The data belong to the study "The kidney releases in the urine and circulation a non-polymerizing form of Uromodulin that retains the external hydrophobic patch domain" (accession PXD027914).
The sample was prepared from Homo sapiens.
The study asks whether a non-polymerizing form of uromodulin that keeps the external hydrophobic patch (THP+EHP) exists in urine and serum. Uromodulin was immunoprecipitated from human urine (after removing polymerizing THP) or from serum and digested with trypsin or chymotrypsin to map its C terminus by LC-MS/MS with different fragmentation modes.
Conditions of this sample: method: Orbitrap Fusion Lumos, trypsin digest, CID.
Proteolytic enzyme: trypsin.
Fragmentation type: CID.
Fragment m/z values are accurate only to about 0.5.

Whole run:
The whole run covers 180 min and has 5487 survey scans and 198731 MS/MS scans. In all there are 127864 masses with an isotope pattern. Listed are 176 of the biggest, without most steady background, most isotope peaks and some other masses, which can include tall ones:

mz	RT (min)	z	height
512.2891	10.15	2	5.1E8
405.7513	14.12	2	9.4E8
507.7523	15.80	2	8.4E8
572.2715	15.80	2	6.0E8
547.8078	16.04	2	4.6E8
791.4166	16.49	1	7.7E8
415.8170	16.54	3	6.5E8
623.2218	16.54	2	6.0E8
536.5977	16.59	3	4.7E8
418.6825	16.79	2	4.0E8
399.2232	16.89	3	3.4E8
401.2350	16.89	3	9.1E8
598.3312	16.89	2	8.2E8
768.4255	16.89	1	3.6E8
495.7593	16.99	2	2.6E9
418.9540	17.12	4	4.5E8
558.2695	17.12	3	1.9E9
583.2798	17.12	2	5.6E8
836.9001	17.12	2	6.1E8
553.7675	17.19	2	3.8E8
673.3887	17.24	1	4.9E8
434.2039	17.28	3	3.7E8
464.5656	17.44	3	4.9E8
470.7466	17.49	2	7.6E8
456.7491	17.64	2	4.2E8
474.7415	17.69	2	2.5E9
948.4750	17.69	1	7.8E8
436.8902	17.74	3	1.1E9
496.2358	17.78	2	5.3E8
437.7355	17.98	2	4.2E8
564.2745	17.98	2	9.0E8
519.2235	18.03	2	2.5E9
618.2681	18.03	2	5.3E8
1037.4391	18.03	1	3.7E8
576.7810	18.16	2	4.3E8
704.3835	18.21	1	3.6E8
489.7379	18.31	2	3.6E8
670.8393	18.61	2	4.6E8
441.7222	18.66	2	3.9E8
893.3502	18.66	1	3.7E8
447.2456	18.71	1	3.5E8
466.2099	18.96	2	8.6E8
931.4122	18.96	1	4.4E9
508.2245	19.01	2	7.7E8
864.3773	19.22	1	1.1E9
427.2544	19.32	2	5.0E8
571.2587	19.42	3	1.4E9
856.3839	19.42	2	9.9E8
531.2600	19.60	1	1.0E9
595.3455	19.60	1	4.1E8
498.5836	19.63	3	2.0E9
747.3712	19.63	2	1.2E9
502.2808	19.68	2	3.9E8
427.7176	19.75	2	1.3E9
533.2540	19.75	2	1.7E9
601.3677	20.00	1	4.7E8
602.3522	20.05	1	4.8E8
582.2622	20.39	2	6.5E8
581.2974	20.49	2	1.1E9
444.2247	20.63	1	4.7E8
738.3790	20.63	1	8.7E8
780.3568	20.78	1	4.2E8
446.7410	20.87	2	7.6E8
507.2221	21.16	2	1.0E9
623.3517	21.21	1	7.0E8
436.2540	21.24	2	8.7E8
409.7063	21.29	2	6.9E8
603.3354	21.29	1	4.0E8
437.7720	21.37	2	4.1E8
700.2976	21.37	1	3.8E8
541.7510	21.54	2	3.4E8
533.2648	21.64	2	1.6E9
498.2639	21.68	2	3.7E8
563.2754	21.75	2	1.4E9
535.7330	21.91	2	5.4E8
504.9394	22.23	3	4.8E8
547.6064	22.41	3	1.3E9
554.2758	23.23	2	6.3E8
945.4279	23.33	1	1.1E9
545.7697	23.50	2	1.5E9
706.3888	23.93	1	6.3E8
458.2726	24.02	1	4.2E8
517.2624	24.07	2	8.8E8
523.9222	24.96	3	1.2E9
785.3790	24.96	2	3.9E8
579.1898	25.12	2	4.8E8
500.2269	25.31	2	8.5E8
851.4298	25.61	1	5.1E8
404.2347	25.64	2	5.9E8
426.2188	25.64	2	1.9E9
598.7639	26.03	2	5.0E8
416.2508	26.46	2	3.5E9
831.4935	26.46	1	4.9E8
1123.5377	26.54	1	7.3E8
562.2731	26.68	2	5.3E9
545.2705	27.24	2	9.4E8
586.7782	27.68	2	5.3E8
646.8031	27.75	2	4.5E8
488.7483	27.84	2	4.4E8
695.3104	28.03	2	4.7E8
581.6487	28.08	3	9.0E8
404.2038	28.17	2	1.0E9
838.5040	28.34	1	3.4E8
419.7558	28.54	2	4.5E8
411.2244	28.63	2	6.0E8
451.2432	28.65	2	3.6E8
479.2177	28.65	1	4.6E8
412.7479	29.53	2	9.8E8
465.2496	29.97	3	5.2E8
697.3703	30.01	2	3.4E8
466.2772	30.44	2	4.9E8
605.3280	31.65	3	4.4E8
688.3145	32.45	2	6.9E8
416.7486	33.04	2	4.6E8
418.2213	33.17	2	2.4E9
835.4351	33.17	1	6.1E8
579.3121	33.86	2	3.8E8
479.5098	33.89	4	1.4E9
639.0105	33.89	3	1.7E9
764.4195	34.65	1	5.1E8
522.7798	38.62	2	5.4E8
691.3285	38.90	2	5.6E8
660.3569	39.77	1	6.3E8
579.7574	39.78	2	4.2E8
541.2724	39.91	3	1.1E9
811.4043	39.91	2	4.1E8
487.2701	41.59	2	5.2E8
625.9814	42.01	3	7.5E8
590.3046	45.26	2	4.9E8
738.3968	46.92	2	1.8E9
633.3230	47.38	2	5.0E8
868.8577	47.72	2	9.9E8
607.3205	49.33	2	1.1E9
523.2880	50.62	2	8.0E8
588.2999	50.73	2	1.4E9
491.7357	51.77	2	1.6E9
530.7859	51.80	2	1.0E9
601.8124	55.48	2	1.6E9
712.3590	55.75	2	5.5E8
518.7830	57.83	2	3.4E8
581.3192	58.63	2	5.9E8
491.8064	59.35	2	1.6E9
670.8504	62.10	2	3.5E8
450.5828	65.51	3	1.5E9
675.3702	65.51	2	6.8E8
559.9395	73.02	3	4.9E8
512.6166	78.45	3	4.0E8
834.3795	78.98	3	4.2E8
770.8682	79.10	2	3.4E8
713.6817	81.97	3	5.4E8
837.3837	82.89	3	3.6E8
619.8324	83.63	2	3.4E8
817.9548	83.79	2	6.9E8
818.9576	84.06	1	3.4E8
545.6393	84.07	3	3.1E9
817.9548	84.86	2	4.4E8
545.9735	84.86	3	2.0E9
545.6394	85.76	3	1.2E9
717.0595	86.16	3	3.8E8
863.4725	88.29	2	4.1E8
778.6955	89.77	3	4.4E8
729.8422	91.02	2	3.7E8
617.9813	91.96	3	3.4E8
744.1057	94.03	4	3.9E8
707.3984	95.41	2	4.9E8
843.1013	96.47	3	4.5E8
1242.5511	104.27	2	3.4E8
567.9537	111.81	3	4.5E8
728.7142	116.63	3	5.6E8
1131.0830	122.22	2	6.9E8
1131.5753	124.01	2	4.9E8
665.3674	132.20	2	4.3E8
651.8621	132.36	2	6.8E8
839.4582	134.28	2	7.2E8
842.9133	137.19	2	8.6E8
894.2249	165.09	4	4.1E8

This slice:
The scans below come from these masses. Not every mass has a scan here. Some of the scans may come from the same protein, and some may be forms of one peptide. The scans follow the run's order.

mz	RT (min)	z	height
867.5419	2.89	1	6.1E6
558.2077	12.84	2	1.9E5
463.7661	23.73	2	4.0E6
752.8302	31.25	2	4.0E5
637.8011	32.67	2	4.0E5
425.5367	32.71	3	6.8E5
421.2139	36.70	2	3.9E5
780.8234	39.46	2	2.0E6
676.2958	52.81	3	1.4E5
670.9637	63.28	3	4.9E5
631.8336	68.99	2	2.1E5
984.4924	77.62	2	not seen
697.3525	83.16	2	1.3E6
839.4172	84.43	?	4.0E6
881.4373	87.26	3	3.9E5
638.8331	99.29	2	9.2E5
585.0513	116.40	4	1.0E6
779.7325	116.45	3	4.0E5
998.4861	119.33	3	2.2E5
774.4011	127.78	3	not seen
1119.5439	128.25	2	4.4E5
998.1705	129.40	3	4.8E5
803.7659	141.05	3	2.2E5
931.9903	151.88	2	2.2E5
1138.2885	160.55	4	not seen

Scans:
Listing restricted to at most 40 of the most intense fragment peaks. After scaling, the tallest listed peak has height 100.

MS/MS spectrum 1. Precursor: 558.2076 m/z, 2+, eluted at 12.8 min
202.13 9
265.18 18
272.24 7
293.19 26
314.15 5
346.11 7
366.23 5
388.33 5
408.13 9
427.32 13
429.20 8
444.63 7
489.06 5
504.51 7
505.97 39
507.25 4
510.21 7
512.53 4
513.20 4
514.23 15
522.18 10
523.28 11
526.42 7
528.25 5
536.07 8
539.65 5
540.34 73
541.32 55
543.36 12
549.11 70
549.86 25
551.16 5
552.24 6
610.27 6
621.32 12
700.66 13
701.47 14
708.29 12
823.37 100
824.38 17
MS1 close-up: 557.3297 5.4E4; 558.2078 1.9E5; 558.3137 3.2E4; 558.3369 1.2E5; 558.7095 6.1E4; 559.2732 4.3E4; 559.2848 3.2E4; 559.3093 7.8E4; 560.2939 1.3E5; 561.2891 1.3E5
Annotated peaks: 265.18 is a2; 272.24 is y2-NH3; 293.19 is b2; 408.13 is b3; 549.11 is precursor-H2O 2+; 610.27 is b5; 621.32 is y5; 708.29 is y6; 823.37 is y7; 824.38 is y7 isotope
Top candidate: YEDSDC(cam)GNR
Estimated probability: 0.99
Protein: Atrial natriuretic peptide receptor 3 (NPR3, P17342)

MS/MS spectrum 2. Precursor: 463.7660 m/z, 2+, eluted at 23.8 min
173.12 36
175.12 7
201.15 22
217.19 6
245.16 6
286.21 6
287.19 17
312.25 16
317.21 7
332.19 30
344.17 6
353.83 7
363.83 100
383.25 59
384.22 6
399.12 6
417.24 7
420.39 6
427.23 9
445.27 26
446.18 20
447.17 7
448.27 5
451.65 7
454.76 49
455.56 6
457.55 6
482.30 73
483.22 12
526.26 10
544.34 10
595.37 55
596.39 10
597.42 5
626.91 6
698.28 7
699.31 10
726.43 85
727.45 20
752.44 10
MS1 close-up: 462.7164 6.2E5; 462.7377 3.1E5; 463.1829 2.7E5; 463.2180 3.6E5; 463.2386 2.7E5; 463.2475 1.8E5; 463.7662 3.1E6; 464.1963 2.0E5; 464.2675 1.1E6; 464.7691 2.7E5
Annotated peaks: 173.12 is a2; 175.12 is y1; 201.15 is b2; 312.25 is y2; 332.19 is b3; 363.83 is y6 2+; 383.25 is y3; 384.22 is y3 isotope; 417.24 is a4; 420.39 is y7 2+; 427.23 is b4-H2O; 445.27 is b4; 454.76 is precursor-H2O 2+; 482.30 is y4; 483.22 is y4 isotope; 526.26 is b5-H2O; 544.34 is b5; 595.37 is y5; 596.39 is y5 isotope; 726.43 is y6; 727.45 is y6 isotope; 752.44 is b7
Top candidate: SIMLVAHR
Estimated probability: 0.99
Protein: Atrial natriuretic peptide receptor 3 (NPR3, P17342)

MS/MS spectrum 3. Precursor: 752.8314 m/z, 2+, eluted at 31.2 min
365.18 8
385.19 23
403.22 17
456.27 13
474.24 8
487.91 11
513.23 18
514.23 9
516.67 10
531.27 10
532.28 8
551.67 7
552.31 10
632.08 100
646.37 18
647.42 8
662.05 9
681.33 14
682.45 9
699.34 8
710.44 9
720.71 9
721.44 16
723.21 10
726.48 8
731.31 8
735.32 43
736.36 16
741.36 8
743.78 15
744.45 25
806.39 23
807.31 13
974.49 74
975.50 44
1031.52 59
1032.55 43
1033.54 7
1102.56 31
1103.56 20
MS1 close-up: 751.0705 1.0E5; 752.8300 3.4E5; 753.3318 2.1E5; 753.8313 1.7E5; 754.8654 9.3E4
Annotated peaks: 385.19 is b3-H2O; 403.22 is b3 or y3; 456.27 is b4-H2O; 474.24 is b4; 487.91 is y8 2+; 513.23 is b5-H2O; 531.27 is b5; 532.28 is y4; 551.67 is y10 2+; 632.08 is y11 2+; 646.37 is y5; 647.42 is y5 isotope; 681.33 is b7-H2O; 699.34 is b7; 743.78 is precursor-H2O 2+; 806.39 is y6; 807.31 is y6 isotope; 974.49 is y8; 975.50 is y8 isotope; 1031.52 is y9; 1032.55 is y9 isotope; 1102.56 is y10; 1103.56 is y10 isotope
Top candidate: ELC(cam)AGPAC(cam)NEVER
Estimated probability: 0.99
Protein: C3 and PZP-like alpha-2-macroglobulin domain-containing protein 8 (CPAMD8, Q8IZJ3)

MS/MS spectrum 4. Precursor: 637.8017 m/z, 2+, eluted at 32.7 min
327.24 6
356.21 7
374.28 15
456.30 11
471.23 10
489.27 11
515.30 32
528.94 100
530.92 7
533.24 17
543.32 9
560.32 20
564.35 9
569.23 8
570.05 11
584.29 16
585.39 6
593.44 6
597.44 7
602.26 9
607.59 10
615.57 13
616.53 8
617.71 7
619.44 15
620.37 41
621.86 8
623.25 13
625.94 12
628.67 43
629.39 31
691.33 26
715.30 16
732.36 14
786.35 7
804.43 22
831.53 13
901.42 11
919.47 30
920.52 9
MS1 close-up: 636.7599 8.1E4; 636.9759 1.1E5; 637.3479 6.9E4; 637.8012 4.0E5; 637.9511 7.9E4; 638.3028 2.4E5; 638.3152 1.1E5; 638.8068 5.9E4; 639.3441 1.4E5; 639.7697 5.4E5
Annotated peaks: 374.28 is y3; 471.23 is b4; 489.27 is y4; 528.94 is y9 2+; 543.32 is y5-NH3; 560.32 is y5; 564.35 is y10 2+; 584.29 is b5; 585.39 is b5 isotope; 628.67 is precursor-H2O 2+; 691.33 is y6; 715.30 is b6; 786.35 is b7; 804.43 is y7; 901.42 is b8; 919.47 is y8; 920.52 is y8 isotope
Top candidate: FAHDLMADAQR
Estimated probability: 0.99
Protein: Arylsulfatase A (ARSA, P15289)

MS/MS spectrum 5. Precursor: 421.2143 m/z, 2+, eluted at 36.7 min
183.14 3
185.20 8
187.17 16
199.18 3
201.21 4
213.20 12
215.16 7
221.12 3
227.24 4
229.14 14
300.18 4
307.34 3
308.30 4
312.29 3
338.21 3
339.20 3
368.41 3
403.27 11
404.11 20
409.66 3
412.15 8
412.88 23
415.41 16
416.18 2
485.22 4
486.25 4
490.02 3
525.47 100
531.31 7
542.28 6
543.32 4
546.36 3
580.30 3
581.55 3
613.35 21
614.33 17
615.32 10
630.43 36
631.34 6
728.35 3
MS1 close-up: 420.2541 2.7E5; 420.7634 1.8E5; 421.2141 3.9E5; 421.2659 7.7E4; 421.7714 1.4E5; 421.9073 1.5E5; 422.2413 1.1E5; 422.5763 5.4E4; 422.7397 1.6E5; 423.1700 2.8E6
Annotated peaks: 201.21 is a2; 229.14 is b2; 300.18 is b3; 338.21 is y2; 485.22 is y3; 486.25 is b5-H2O; 542.28 is y4; 613.35 is y5; 728.35 is y6
Top candidate: LDAGFYR
Estimated probability: 0.98
Protein: Protein sidekick-1 (SDK1, Q7Z5N4)

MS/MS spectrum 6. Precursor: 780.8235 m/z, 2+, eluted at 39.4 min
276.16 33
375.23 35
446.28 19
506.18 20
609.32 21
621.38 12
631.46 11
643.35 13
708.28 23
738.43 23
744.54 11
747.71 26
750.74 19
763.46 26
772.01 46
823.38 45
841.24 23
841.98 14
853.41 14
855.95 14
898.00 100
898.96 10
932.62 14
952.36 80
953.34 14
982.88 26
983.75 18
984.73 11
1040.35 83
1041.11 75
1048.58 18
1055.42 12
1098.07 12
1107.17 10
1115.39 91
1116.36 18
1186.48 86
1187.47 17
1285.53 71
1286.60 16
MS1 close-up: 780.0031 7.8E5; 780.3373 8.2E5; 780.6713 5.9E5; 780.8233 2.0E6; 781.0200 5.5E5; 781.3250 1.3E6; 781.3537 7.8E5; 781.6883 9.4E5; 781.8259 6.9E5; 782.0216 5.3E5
Compared with scan 1, this peptide measures about 445.23 Da heavier. Shared peaks include that scan's y5, y6 and y7. Shifted by that mass: that scan's b2 to 738.43 (b6 here), b3 to 853.41 (b7 here), b5 to 1055.42 (b9 here).
Annotated peaks: 276.16 is b2; 375.23 is b3; 446.28 is b4; 506.18 is y4; 609.32 is b5; 621.38 is y5; 643.35 is y11 2+; 708.28 is y6; 738.43 is b6; 772.01 is precursor-H2O 2+; 823.38 is y7; 853.41 is b7; 952.36 is y8; 953.34 is y8 isotope; 1055.42 is b9; 1115.39 is y9; 1116.36 is y9 isotope; 1186.48 is y10; 1187.47 is y10 isotope; 1285.53 is y11; 1286.60 is y11 isotope
Top candidate: FQVAYEDSDC(cam)GNR
Estimated probability: 0.99
Protein: Atrial natriuretic peptide receptor 3 (NPR3, P17342)

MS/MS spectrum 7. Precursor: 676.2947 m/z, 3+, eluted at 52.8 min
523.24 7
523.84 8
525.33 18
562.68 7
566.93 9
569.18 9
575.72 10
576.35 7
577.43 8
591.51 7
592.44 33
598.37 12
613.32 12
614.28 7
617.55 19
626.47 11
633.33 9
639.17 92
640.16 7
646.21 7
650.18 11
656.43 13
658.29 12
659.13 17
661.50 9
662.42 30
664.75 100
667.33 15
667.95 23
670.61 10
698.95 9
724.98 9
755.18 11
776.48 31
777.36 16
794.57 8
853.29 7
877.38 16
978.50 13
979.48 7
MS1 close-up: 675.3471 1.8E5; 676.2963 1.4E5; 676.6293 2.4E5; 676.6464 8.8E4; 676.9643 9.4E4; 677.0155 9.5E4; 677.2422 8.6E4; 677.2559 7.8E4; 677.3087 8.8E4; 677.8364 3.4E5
Annotated peaks: 525.33 is b8 2+; 566.93 is b9-H2O 2+; 575.72 is b9 2+; 613.32 is y5; 626.47 is b10 2+; 670.61 is precursor-H2O 3+; 698.95 is b11-H2O 2+; 776.48 is y6; 777.36 is y6 isotope; 877.38 is y7; 978.50 is y8; 979.48 is y8 isotope
Top candidate: WM(ox)RDDSELTTYSSEYK
Estimated probability: 0.90
Protein: Protein sidekick-1 (SDK1, Q7Z5N4)

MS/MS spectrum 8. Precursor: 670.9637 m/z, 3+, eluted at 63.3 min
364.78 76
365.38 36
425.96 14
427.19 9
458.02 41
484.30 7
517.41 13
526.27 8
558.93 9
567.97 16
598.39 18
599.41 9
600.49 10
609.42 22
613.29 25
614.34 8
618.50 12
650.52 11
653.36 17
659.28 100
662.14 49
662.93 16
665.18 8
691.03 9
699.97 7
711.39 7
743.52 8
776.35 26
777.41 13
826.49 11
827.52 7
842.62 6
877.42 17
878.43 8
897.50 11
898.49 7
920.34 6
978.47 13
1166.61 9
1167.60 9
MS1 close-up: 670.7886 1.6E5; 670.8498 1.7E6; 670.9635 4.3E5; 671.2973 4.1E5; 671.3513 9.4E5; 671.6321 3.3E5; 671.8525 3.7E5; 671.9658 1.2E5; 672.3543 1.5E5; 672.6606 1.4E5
Compared with scan 7, this peptide measures about 15.99 Da lighter. The peaks in common include scan 7's y5, y6, y7 and y8. Moved by the same mass, divided by the ion's charge: that scan's b8 2+ to 517.41, b9 2+ to 567.97, b10 2+ to 618.50.
Annotated peaks: 517.41 is b8 2+; 526.27 is y4; 558.93 is b9-H2O 2+; 567.97 is b9 2+; 609.42 is b10-H2O 2+ or y15 3+; 613.29 is y5; 614.34 is y5 isotope; 618.50 is b10 2+; 665.18 is precursor-H2O 3+; 691.03 is b11-H2O 2+; 699.97 is b11 2+; 743.52 is b12 2+; 776.35 is y6; 777.41 is y6 isotope; 842.62 is b14-H2O 2+; 877.42 is y7; 878.43 is y7 isotope; 920.34 is b7; 978.47 is y8
Top candidate: WMRDDSELTTYSSEYK
Estimated probability: 0.90
Protein: Protein sidekick-1 (SDK1, Q7Z5N4)

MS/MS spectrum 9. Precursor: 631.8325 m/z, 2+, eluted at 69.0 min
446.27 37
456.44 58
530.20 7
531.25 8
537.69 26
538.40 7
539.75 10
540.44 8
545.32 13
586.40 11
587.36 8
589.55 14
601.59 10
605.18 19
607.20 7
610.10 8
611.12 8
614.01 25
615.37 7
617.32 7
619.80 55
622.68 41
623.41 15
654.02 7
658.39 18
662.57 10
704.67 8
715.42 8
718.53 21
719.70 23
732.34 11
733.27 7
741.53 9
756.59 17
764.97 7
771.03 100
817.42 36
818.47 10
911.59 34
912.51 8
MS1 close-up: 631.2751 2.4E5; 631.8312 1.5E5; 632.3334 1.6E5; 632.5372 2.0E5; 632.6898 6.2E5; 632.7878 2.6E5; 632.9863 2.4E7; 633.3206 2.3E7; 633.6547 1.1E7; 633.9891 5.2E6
Annotated peaks: 446.27 is y4; 456.44 is y9 2+; 545.32 is y5; 605.18 is b6; 622.68 is precursor-H2O 2+; 658.39 is y6; 817.42 is b8; 818.47 is b8 isotope; 911.59 is y9; 912.51 is y9 isotope
Top candidate: GMYPGVLVPSSR
Estimated probability: 0.85
Protein: Arylsulfatase A (ARSA, P15289)

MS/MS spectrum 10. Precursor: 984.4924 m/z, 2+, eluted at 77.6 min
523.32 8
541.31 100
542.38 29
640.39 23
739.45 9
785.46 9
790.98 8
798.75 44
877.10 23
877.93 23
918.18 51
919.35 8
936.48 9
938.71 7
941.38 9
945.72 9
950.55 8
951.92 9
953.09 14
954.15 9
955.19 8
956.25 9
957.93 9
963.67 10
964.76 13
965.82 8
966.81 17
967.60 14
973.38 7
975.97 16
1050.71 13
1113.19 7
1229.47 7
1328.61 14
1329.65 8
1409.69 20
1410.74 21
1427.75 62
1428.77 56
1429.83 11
Annotated peaks: 523.32 is y5-H2O; 541.31 is y5; 542.38 is y5 isotope; 640.39 is y6; 739.45 is y7; 798.75 is y15 2+; 918.18 is y18-H2O 2+; 936.48 is y9-NH3; 1050.71 is y10; 1229.47 is b12; 1328.61 is b13; 1329.65 is b13 isotope; 1409.69 is b14-H2O; 1427.75 is b14; 1428.77 is b14 isotope
Top candidate: DVGTPETM(ox)APTIVVPPGN(deam)R
Estimated probability: 0.85
Protein: Protein sidekick-1 (SDK1, Q7Z5N4)

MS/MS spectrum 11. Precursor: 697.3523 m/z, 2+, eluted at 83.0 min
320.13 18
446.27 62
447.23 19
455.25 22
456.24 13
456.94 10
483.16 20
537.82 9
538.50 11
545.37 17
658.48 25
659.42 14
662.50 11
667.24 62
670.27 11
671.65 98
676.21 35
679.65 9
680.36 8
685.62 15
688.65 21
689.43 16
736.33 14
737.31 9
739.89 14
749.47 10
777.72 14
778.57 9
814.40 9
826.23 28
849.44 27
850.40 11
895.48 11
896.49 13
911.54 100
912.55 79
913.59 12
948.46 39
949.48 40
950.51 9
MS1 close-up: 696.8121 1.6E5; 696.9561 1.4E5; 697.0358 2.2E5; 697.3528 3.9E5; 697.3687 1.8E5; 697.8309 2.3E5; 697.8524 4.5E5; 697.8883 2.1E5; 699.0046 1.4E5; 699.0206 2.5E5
Against scan 9, the neutral mass is about 131.04 Da heavier. Recurring here: that scan's y4, y5, y6 and y9. Moved by the same mass: scan 9's b6 to 736.33 (b7 here), b8 to 948.46 (b9 here).
Annotated peaks: 320.13 is b3; 446.27 is y4; 447.23 is y4 isotope; 455.25 is a4; 483.16 is b4; 537.82 is y10 2+; 545.37 is y5; 658.48 is y6; 659.42 is y6 isotope; 688.65 is precursor-H2O 2+; 736.33 is b7; 814.40 is y8; 849.44 is b8; 850.40 is b8 isotope; 911.54 is y9; 948.46 is b9
Top candidate: MGMYPGVLVPSSR
Estimated probability: 0.99
Protein: Arylsulfatase A (ARSA, P15289)

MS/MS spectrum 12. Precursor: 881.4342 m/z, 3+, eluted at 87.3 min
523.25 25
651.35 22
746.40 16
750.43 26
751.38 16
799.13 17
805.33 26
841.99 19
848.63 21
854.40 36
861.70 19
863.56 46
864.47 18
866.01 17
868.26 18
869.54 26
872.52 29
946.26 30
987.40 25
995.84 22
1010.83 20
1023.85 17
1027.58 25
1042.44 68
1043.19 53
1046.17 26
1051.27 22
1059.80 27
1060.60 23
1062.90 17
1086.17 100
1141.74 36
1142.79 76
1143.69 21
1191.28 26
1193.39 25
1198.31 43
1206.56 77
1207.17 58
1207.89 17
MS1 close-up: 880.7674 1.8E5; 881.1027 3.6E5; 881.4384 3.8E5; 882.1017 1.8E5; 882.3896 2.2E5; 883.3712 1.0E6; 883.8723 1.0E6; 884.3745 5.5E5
Annotated peaks: 523.25 is y4; 750.43 is b13 2+; 946.26 is b16 2+; 995.84 is b17 2+; 1027.58 is y8; 1042.44 is y17 2+; 1051.27 is b18-H2O 2+; 1086.17 is y18 2+; 1142.79 is y19 2+ or y9; 1206.56 is y20 2+
Top candidate: TQQLSPEVERETTDYLVQ(deam)GYQR via the M+1 peak
Estimated probability: 0.55
Protein: C3 and PZP-like alpha-2-macroglobulin domain-containing protein 8 (CPAMD8, Q8IZJ3), if the peptide is right

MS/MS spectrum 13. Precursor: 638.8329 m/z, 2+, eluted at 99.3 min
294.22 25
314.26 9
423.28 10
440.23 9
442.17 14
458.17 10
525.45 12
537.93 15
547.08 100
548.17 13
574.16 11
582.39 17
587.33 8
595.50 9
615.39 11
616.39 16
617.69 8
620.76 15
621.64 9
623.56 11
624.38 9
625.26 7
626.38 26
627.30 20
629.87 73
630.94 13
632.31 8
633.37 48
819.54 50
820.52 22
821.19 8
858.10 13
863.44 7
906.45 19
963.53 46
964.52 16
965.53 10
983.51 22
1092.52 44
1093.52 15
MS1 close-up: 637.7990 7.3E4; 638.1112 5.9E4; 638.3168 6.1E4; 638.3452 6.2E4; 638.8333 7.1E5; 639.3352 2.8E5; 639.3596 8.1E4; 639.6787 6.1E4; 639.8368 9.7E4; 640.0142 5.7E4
Annotated peaks: 294.22 is y2; 314.26 is b3; 423.28 is y3; 440.23 is b5-H2O; 458.17 is b5; 547.08 is y9 2+; 582.39 is y10 2+; 615.39 is y5-H2O; 616.39 is y5-NH3; 626.38 is b6-H2O; 629.87 is precursor-H2O 2+; 633.37 is y5; 819.54 is y6; 820.52 is y6 isotope; 906.45 is y7; 963.53 is y8; 964.52 is y8 isotope; 983.51 is b9; 1092.52 is y9; 1093.52 is y9 isotope
Top candidate: LAEGSWPLEFK
Estimated probability: 0.99
Protein: Protein sidekick-1 (SDK1, Q7Z5N4)

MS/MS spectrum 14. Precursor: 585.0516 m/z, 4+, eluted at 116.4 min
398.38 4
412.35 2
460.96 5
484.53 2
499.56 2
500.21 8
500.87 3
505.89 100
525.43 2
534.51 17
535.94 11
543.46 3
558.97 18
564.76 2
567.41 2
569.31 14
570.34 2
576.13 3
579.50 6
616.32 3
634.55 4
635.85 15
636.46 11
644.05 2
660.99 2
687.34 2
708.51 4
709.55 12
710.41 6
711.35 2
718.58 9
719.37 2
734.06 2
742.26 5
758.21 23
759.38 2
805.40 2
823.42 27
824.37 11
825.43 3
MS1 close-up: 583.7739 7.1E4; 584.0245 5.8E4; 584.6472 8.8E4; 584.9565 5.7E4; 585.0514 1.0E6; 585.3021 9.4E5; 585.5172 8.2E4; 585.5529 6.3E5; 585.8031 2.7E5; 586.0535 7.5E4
Annotated peaks: 505.89 is y15 3+; 534.51 is b9 2+; 535.94 is y11 2+; 579.50 is y12 2+; 616.32 is y5; 634.55 is b11 2+; 635.85 is y13 2+; 687.34 is y6; 709.55 is y14 2+; 718.58 is y20 3+; 758.21 is y15 2+ or y7; 823.42 is b7; 824.37 is b7 isotope
Top candidate: LASHWDLPM(ox)LSAGALAAGFQHK
Estimated probability: 0.99
Protein: Atrial natriuretic peptide receptor 3 (NPR3, P17342)

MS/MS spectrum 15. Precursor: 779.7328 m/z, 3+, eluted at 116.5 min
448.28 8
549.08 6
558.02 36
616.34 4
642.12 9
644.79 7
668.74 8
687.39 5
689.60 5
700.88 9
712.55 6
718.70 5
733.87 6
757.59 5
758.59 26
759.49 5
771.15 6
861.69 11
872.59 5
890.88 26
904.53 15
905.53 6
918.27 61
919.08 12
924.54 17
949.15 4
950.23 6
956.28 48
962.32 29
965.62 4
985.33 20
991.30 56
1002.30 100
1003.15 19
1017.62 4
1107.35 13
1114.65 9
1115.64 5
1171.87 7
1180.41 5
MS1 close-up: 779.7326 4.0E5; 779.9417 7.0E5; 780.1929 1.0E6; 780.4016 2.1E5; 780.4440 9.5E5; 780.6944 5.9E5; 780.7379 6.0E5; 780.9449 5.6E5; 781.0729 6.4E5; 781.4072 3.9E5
Annotated peaks: 616.34 is y5; 687.39 is y6; 733.87 is b14 2+; 861.69 is b17 2+; 924.54 is y9-H2O; 1180.41 is b10
Top candidate: LASHWDLPM(ox)LSAGALAAGFQHK
Estimated probability: 0.90
Protein: Atrial natriuretic peptide receptor 3 (NPR3, P17342)

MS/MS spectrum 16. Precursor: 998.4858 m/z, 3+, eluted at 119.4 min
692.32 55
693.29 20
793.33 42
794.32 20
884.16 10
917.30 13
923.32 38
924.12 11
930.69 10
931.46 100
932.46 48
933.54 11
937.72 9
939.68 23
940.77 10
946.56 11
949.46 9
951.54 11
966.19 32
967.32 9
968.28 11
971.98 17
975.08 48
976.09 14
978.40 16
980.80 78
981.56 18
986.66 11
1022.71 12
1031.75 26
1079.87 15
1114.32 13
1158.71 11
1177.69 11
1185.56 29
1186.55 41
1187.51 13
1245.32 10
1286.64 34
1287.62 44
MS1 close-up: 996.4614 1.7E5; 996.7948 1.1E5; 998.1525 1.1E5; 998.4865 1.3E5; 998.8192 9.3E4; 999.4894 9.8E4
Annotated peaks: 931.46 is y9; 932.46 is y9 isotope; 939.68 is b18 2+; 946.56 is y18 2+; 966.19 is b19-H2O 2+; 975.08 is b19 2+; 1022.71 is b20-H2O 2+; 1031.75 is b20 2+; 1079.87 is b21 2+; 1158.71 is b12; 1186.55 is y12; 1187.51 is y12 isotope
Top candidate: LTISNPTSADTGPYVC(cam)EAALPGSAFEPAR via the M+1 peak
Estimated probability: 0.60
Protein: Protein sidekick-1 (SDK1, Q7Z5N4), if the peptide is right

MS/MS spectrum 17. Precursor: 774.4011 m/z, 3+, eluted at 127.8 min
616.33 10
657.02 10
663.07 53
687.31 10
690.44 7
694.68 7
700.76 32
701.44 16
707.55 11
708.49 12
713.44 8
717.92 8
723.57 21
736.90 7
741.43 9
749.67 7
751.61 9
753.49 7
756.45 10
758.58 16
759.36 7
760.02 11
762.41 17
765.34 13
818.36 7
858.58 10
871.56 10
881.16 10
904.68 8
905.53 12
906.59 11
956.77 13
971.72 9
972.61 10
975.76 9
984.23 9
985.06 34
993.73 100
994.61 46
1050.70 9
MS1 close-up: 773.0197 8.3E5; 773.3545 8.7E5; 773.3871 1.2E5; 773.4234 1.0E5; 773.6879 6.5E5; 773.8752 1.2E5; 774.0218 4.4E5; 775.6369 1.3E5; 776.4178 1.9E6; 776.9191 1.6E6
Relative to scan 14, the neutral mass is about 16.00 Da lighter. Shared peaks include scan 14's y5 and y6. Shifted by that mass, divided by the ion's charge: scan 14's y14 2+ to 701.44.
Annotated peaks: 616.33 is y5; 687.31 is y6; 690.44 is b13 2+; 701.44 is y14 2+; 736.90 is y21 3+; 758.58 is y7; 818.36 is b16 2+; 871.56 is y8
Top candidate: LASHWDLPMLSAGALAAGFQHK
Estimated probability: 0.90
Protein: Atrial natriuretic peptide receptor 3 (NPR3, P17342)

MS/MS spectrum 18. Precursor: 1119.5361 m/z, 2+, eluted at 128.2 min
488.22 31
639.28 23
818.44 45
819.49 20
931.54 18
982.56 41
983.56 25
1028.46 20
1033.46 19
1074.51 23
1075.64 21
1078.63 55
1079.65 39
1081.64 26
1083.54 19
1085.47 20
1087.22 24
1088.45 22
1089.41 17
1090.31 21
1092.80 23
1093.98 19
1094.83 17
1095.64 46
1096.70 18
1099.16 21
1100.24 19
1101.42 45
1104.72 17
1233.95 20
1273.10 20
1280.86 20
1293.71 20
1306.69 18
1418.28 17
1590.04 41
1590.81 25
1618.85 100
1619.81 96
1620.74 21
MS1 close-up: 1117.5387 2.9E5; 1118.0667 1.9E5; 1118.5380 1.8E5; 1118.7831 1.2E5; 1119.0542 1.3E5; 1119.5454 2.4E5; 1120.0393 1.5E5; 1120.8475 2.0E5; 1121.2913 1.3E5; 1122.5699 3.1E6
Annotated peaks: 488.22 is b4-H2O; 818.44 is y7; 819.49 is y7 isotope; 931.54 is y8; 1033.46 is a9; 1078.63 is y9; 1079.65 is y9 isotope; 1306.69 is y11; 1619.81 is y14; 1620.74 is y14 isotope
Top candidate: EM(ox)NDLPDTQ(deam)VFIC(cam)TSPLLK
Estimated probability: 0.65
Protein: 5'(3')-deoxyribonucleotidase, cytosolic type (NT5C, Q8TCD5), if the peptide is right

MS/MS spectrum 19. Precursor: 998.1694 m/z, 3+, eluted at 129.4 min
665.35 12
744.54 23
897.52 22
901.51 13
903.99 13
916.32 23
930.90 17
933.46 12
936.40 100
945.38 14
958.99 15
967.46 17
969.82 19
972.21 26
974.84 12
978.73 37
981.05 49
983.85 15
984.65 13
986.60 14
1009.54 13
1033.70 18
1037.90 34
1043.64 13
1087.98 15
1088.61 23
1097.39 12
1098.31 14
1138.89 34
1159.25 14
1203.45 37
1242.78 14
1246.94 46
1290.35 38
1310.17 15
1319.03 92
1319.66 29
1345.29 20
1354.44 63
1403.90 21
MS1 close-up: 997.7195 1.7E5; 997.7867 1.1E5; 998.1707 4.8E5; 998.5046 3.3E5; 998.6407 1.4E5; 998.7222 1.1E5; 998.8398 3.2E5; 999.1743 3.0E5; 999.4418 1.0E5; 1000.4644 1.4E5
Annotated peaks: 665.35 is y11 2+; 744.54 is b15-H2O 2+ or y13 2+; 901.51 is b10-H2O or b18-H2O 2+; 916.32 is y16 2+; 936.40 is y26 3+; 958.99 is b19 2+; 972.21 is y17-H2O 2+; 981.05 is y17 2+; 1037.90 is y18 2+; 1087.98 is y19 2+; 1138.89 is y20 2+; 1203.45 is y21 2+; 1246.94 is y22 2+; 1290.35 is y23 2+; 1319.03 is y24 2+; 1345.29 is y25-H2O 2+; 1354.44 is y25 2+; 1403.90 is y26 2+
Top candidate: SVVAGSSETTLEC(cam)IASARPVEDLSVTWK
Estimated probability: 0.99
Protein: Protein sidekick-1 (SDK1, Q7Z5N4)

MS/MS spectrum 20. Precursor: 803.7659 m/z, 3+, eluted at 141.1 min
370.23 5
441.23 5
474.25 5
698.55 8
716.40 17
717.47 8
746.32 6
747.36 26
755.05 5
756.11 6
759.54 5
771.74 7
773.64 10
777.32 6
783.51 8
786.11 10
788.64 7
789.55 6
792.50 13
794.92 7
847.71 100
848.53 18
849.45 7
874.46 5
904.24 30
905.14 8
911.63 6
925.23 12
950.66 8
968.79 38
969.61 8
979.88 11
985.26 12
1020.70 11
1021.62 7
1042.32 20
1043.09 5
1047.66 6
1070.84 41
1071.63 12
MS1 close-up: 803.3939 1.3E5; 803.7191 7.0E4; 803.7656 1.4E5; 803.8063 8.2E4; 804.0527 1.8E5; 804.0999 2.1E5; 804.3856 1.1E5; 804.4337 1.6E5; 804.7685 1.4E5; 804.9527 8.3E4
Annotated peaks: 474.25 is b5; 716.40 is b7; 717.47 is b7 isotope; 747.36 is y20 3+; 847.71 is y15 2+; 904.24 is y16 2+; 968.79 is y17 2+; 1042.32 is y18 2+; 1070.84 is y19 2+
Top candidate: GLVGFEIPSIPTSAQHVWLETK
Estimated probability: 0.90
Protein: C3 and PZP-like alpha-2-macroglobulin domain-containing protein 8 (CPAMD8, Q8IZJ3)

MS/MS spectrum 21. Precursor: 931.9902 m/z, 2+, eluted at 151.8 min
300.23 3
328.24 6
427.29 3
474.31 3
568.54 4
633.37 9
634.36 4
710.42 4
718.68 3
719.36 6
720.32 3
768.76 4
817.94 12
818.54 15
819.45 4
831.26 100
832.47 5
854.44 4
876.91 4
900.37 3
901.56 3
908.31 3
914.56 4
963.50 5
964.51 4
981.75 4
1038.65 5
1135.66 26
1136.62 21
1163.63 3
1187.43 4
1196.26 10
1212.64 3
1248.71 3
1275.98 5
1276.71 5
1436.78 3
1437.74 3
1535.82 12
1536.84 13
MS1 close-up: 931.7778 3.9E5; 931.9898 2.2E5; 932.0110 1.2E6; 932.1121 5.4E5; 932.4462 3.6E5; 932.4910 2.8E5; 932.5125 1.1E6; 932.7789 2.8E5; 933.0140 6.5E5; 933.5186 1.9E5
Compared with scan 13, this peptide measures about 586.31 Da heavier. Recurring here: scan 13's y5 and y8. Shifted by that mass: that scan's b3 to 900.37 (b8 here).
Annotated peaks: 427.29 is b4; 633.37 is y5; 634.36 is y5 isotope; 900.37 is b8; 963.50 is y8; 964.51 is y8 isotope; 1163.63 is y10; 1212.64 is b11-H2O; 1276.71 is y11; 1436.78 is y12
Top candidate: LVLTC(cam)LAEGSWPLEFK
Estimated probability: 0.90
Protein: Protein sidekick-1 (SDK1, Q7Z5N4)

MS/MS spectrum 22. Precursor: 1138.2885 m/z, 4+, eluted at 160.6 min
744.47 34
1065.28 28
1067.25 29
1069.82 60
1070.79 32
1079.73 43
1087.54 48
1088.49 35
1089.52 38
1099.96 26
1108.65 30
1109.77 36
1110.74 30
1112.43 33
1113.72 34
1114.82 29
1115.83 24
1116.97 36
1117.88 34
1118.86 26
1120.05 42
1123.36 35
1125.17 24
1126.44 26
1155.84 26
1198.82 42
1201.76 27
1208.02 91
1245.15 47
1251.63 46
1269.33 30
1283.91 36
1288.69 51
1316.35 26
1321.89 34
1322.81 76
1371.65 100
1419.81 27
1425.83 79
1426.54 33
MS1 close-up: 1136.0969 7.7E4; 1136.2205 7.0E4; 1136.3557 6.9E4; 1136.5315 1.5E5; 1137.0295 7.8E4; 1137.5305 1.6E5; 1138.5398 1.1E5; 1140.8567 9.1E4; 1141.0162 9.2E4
Annotated peaks: 744.47 is y6; 1067.25 is y27 3+ or b9-NH3; 1079.73 is y18 2+; 1087.54 is y9; 1088.49 is y9 isotope; 1155.84 is y29 3+; 1198.82 is y20 2+; 1201.76 is y31-H2O 3+; 1269.33 is b32 3+; 1283.91 is y22 2+; 1288.69 is y33 3+; 1425.83 is b36 3+ or y36 3+
Top candidate: NC(cam)YFTLEGVHEVFQEEGLHTSIYSFDETKDLDLEDIVR via the M+2 peak
Estimated probability: 0.90
Protein: Atrial natriuretic peptide receptor 3 (NPR3, P17342)

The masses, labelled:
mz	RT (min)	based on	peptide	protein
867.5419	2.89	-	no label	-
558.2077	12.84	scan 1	YEDSDC(cam)GNR	NPR3
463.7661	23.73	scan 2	SIMLVAHR	NPR3
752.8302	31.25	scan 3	ELC(cam)AGPAC(cam)NEVER	CPAMD8
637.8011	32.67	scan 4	FAHDLMADAQR	ARSA
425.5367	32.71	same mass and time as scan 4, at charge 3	FAHDLMADAQR	ARSA
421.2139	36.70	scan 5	LDAGFYR	SDK1
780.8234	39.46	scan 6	FQVAYEDSDC(cam)GNR	NPR3
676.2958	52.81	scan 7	WM(ox)RDDSELTTYSSEYK	SDK1
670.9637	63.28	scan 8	WMRDDSELTTYSSEYK	SDK1
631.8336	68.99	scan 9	GMYPGVLVPSSR	ARSA
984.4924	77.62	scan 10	DVGTPETM(ox)APTIVVPPGN(deam)R	SDK1
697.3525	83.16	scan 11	MGMYPGVLVPSSR	ARSA
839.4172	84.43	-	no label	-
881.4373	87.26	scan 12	TQQLSPEVERETTDYLVQ(deam)GYQR via the M+1 peak (uncertain)	CPAMD8, if the peptide is right
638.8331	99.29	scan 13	LAEGSWPLEFK	SDK1
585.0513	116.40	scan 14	LASHWDLPM(ox)LSAGALAAGFQHK	NPR3
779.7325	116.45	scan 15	LASHWDLPM(ox)LSAGALAAGFQHK	NPR3
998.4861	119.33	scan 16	LTISNPTSADTGPYVC(cam)EAALPGSAFEPAR via the M+1 peak (uncertain)	SDK1, if the peptide is right
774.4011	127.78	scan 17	LASHWDLPMLSAGALAAGFQHK	NPR3
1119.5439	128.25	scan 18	EM(ox)NDLPDTQ(deam)VFIC(cam)TSPLLK (uncertain)	NT5C, if the peptide is right
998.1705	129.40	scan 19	SVVAGSSETTLEC(cam)IASARPVEDLSVTWK	SDK1
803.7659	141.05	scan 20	GLVGFEIPSIPTSAQHVWLETK	CPAMD8
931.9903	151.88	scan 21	LVLTC(cam)LAEGSWPLEFK	SDK1
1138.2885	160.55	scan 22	NC(cam)YFTLEGVHEVFQEEGLHTSIYSFDETKDLDLEDIVR via the M+2 peak	NPR3

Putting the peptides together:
- Scans 1, 2, 6, 14, 15, 17 and 22: 5 peptides of Atrial natriuretic peptide receptor 3 (NPR3, P17342). These scans cover residues 99-111, 146-167, 212-249 and 269-276 of its 541 residues.
- Scans 3 and 20: 2 peptides of C3 and PZP-like alpha-2-macroglobulin domain-containing protein 8 (CPAMD8, Q8IZJ3). These scans cover residues 403-424 and 1670-1682 of its 1885 residues. Scan 12 may belong here too.
- Scans 4, 9 and 11: 3 peptides of Arylsulfatase A (ARSA, P15289). These scans cover residues 85-97 and 204-214 of its 507 residues.
- Scans 5, 7, 8, 10, 13, 19 and 21: 6 peptides of Protein sidekick-1 (SDK1, Q7Z5N4). These scans cover residues 122-153, 162-168 and 284-330 of its 2213 residues. Scan 16 may belong here too.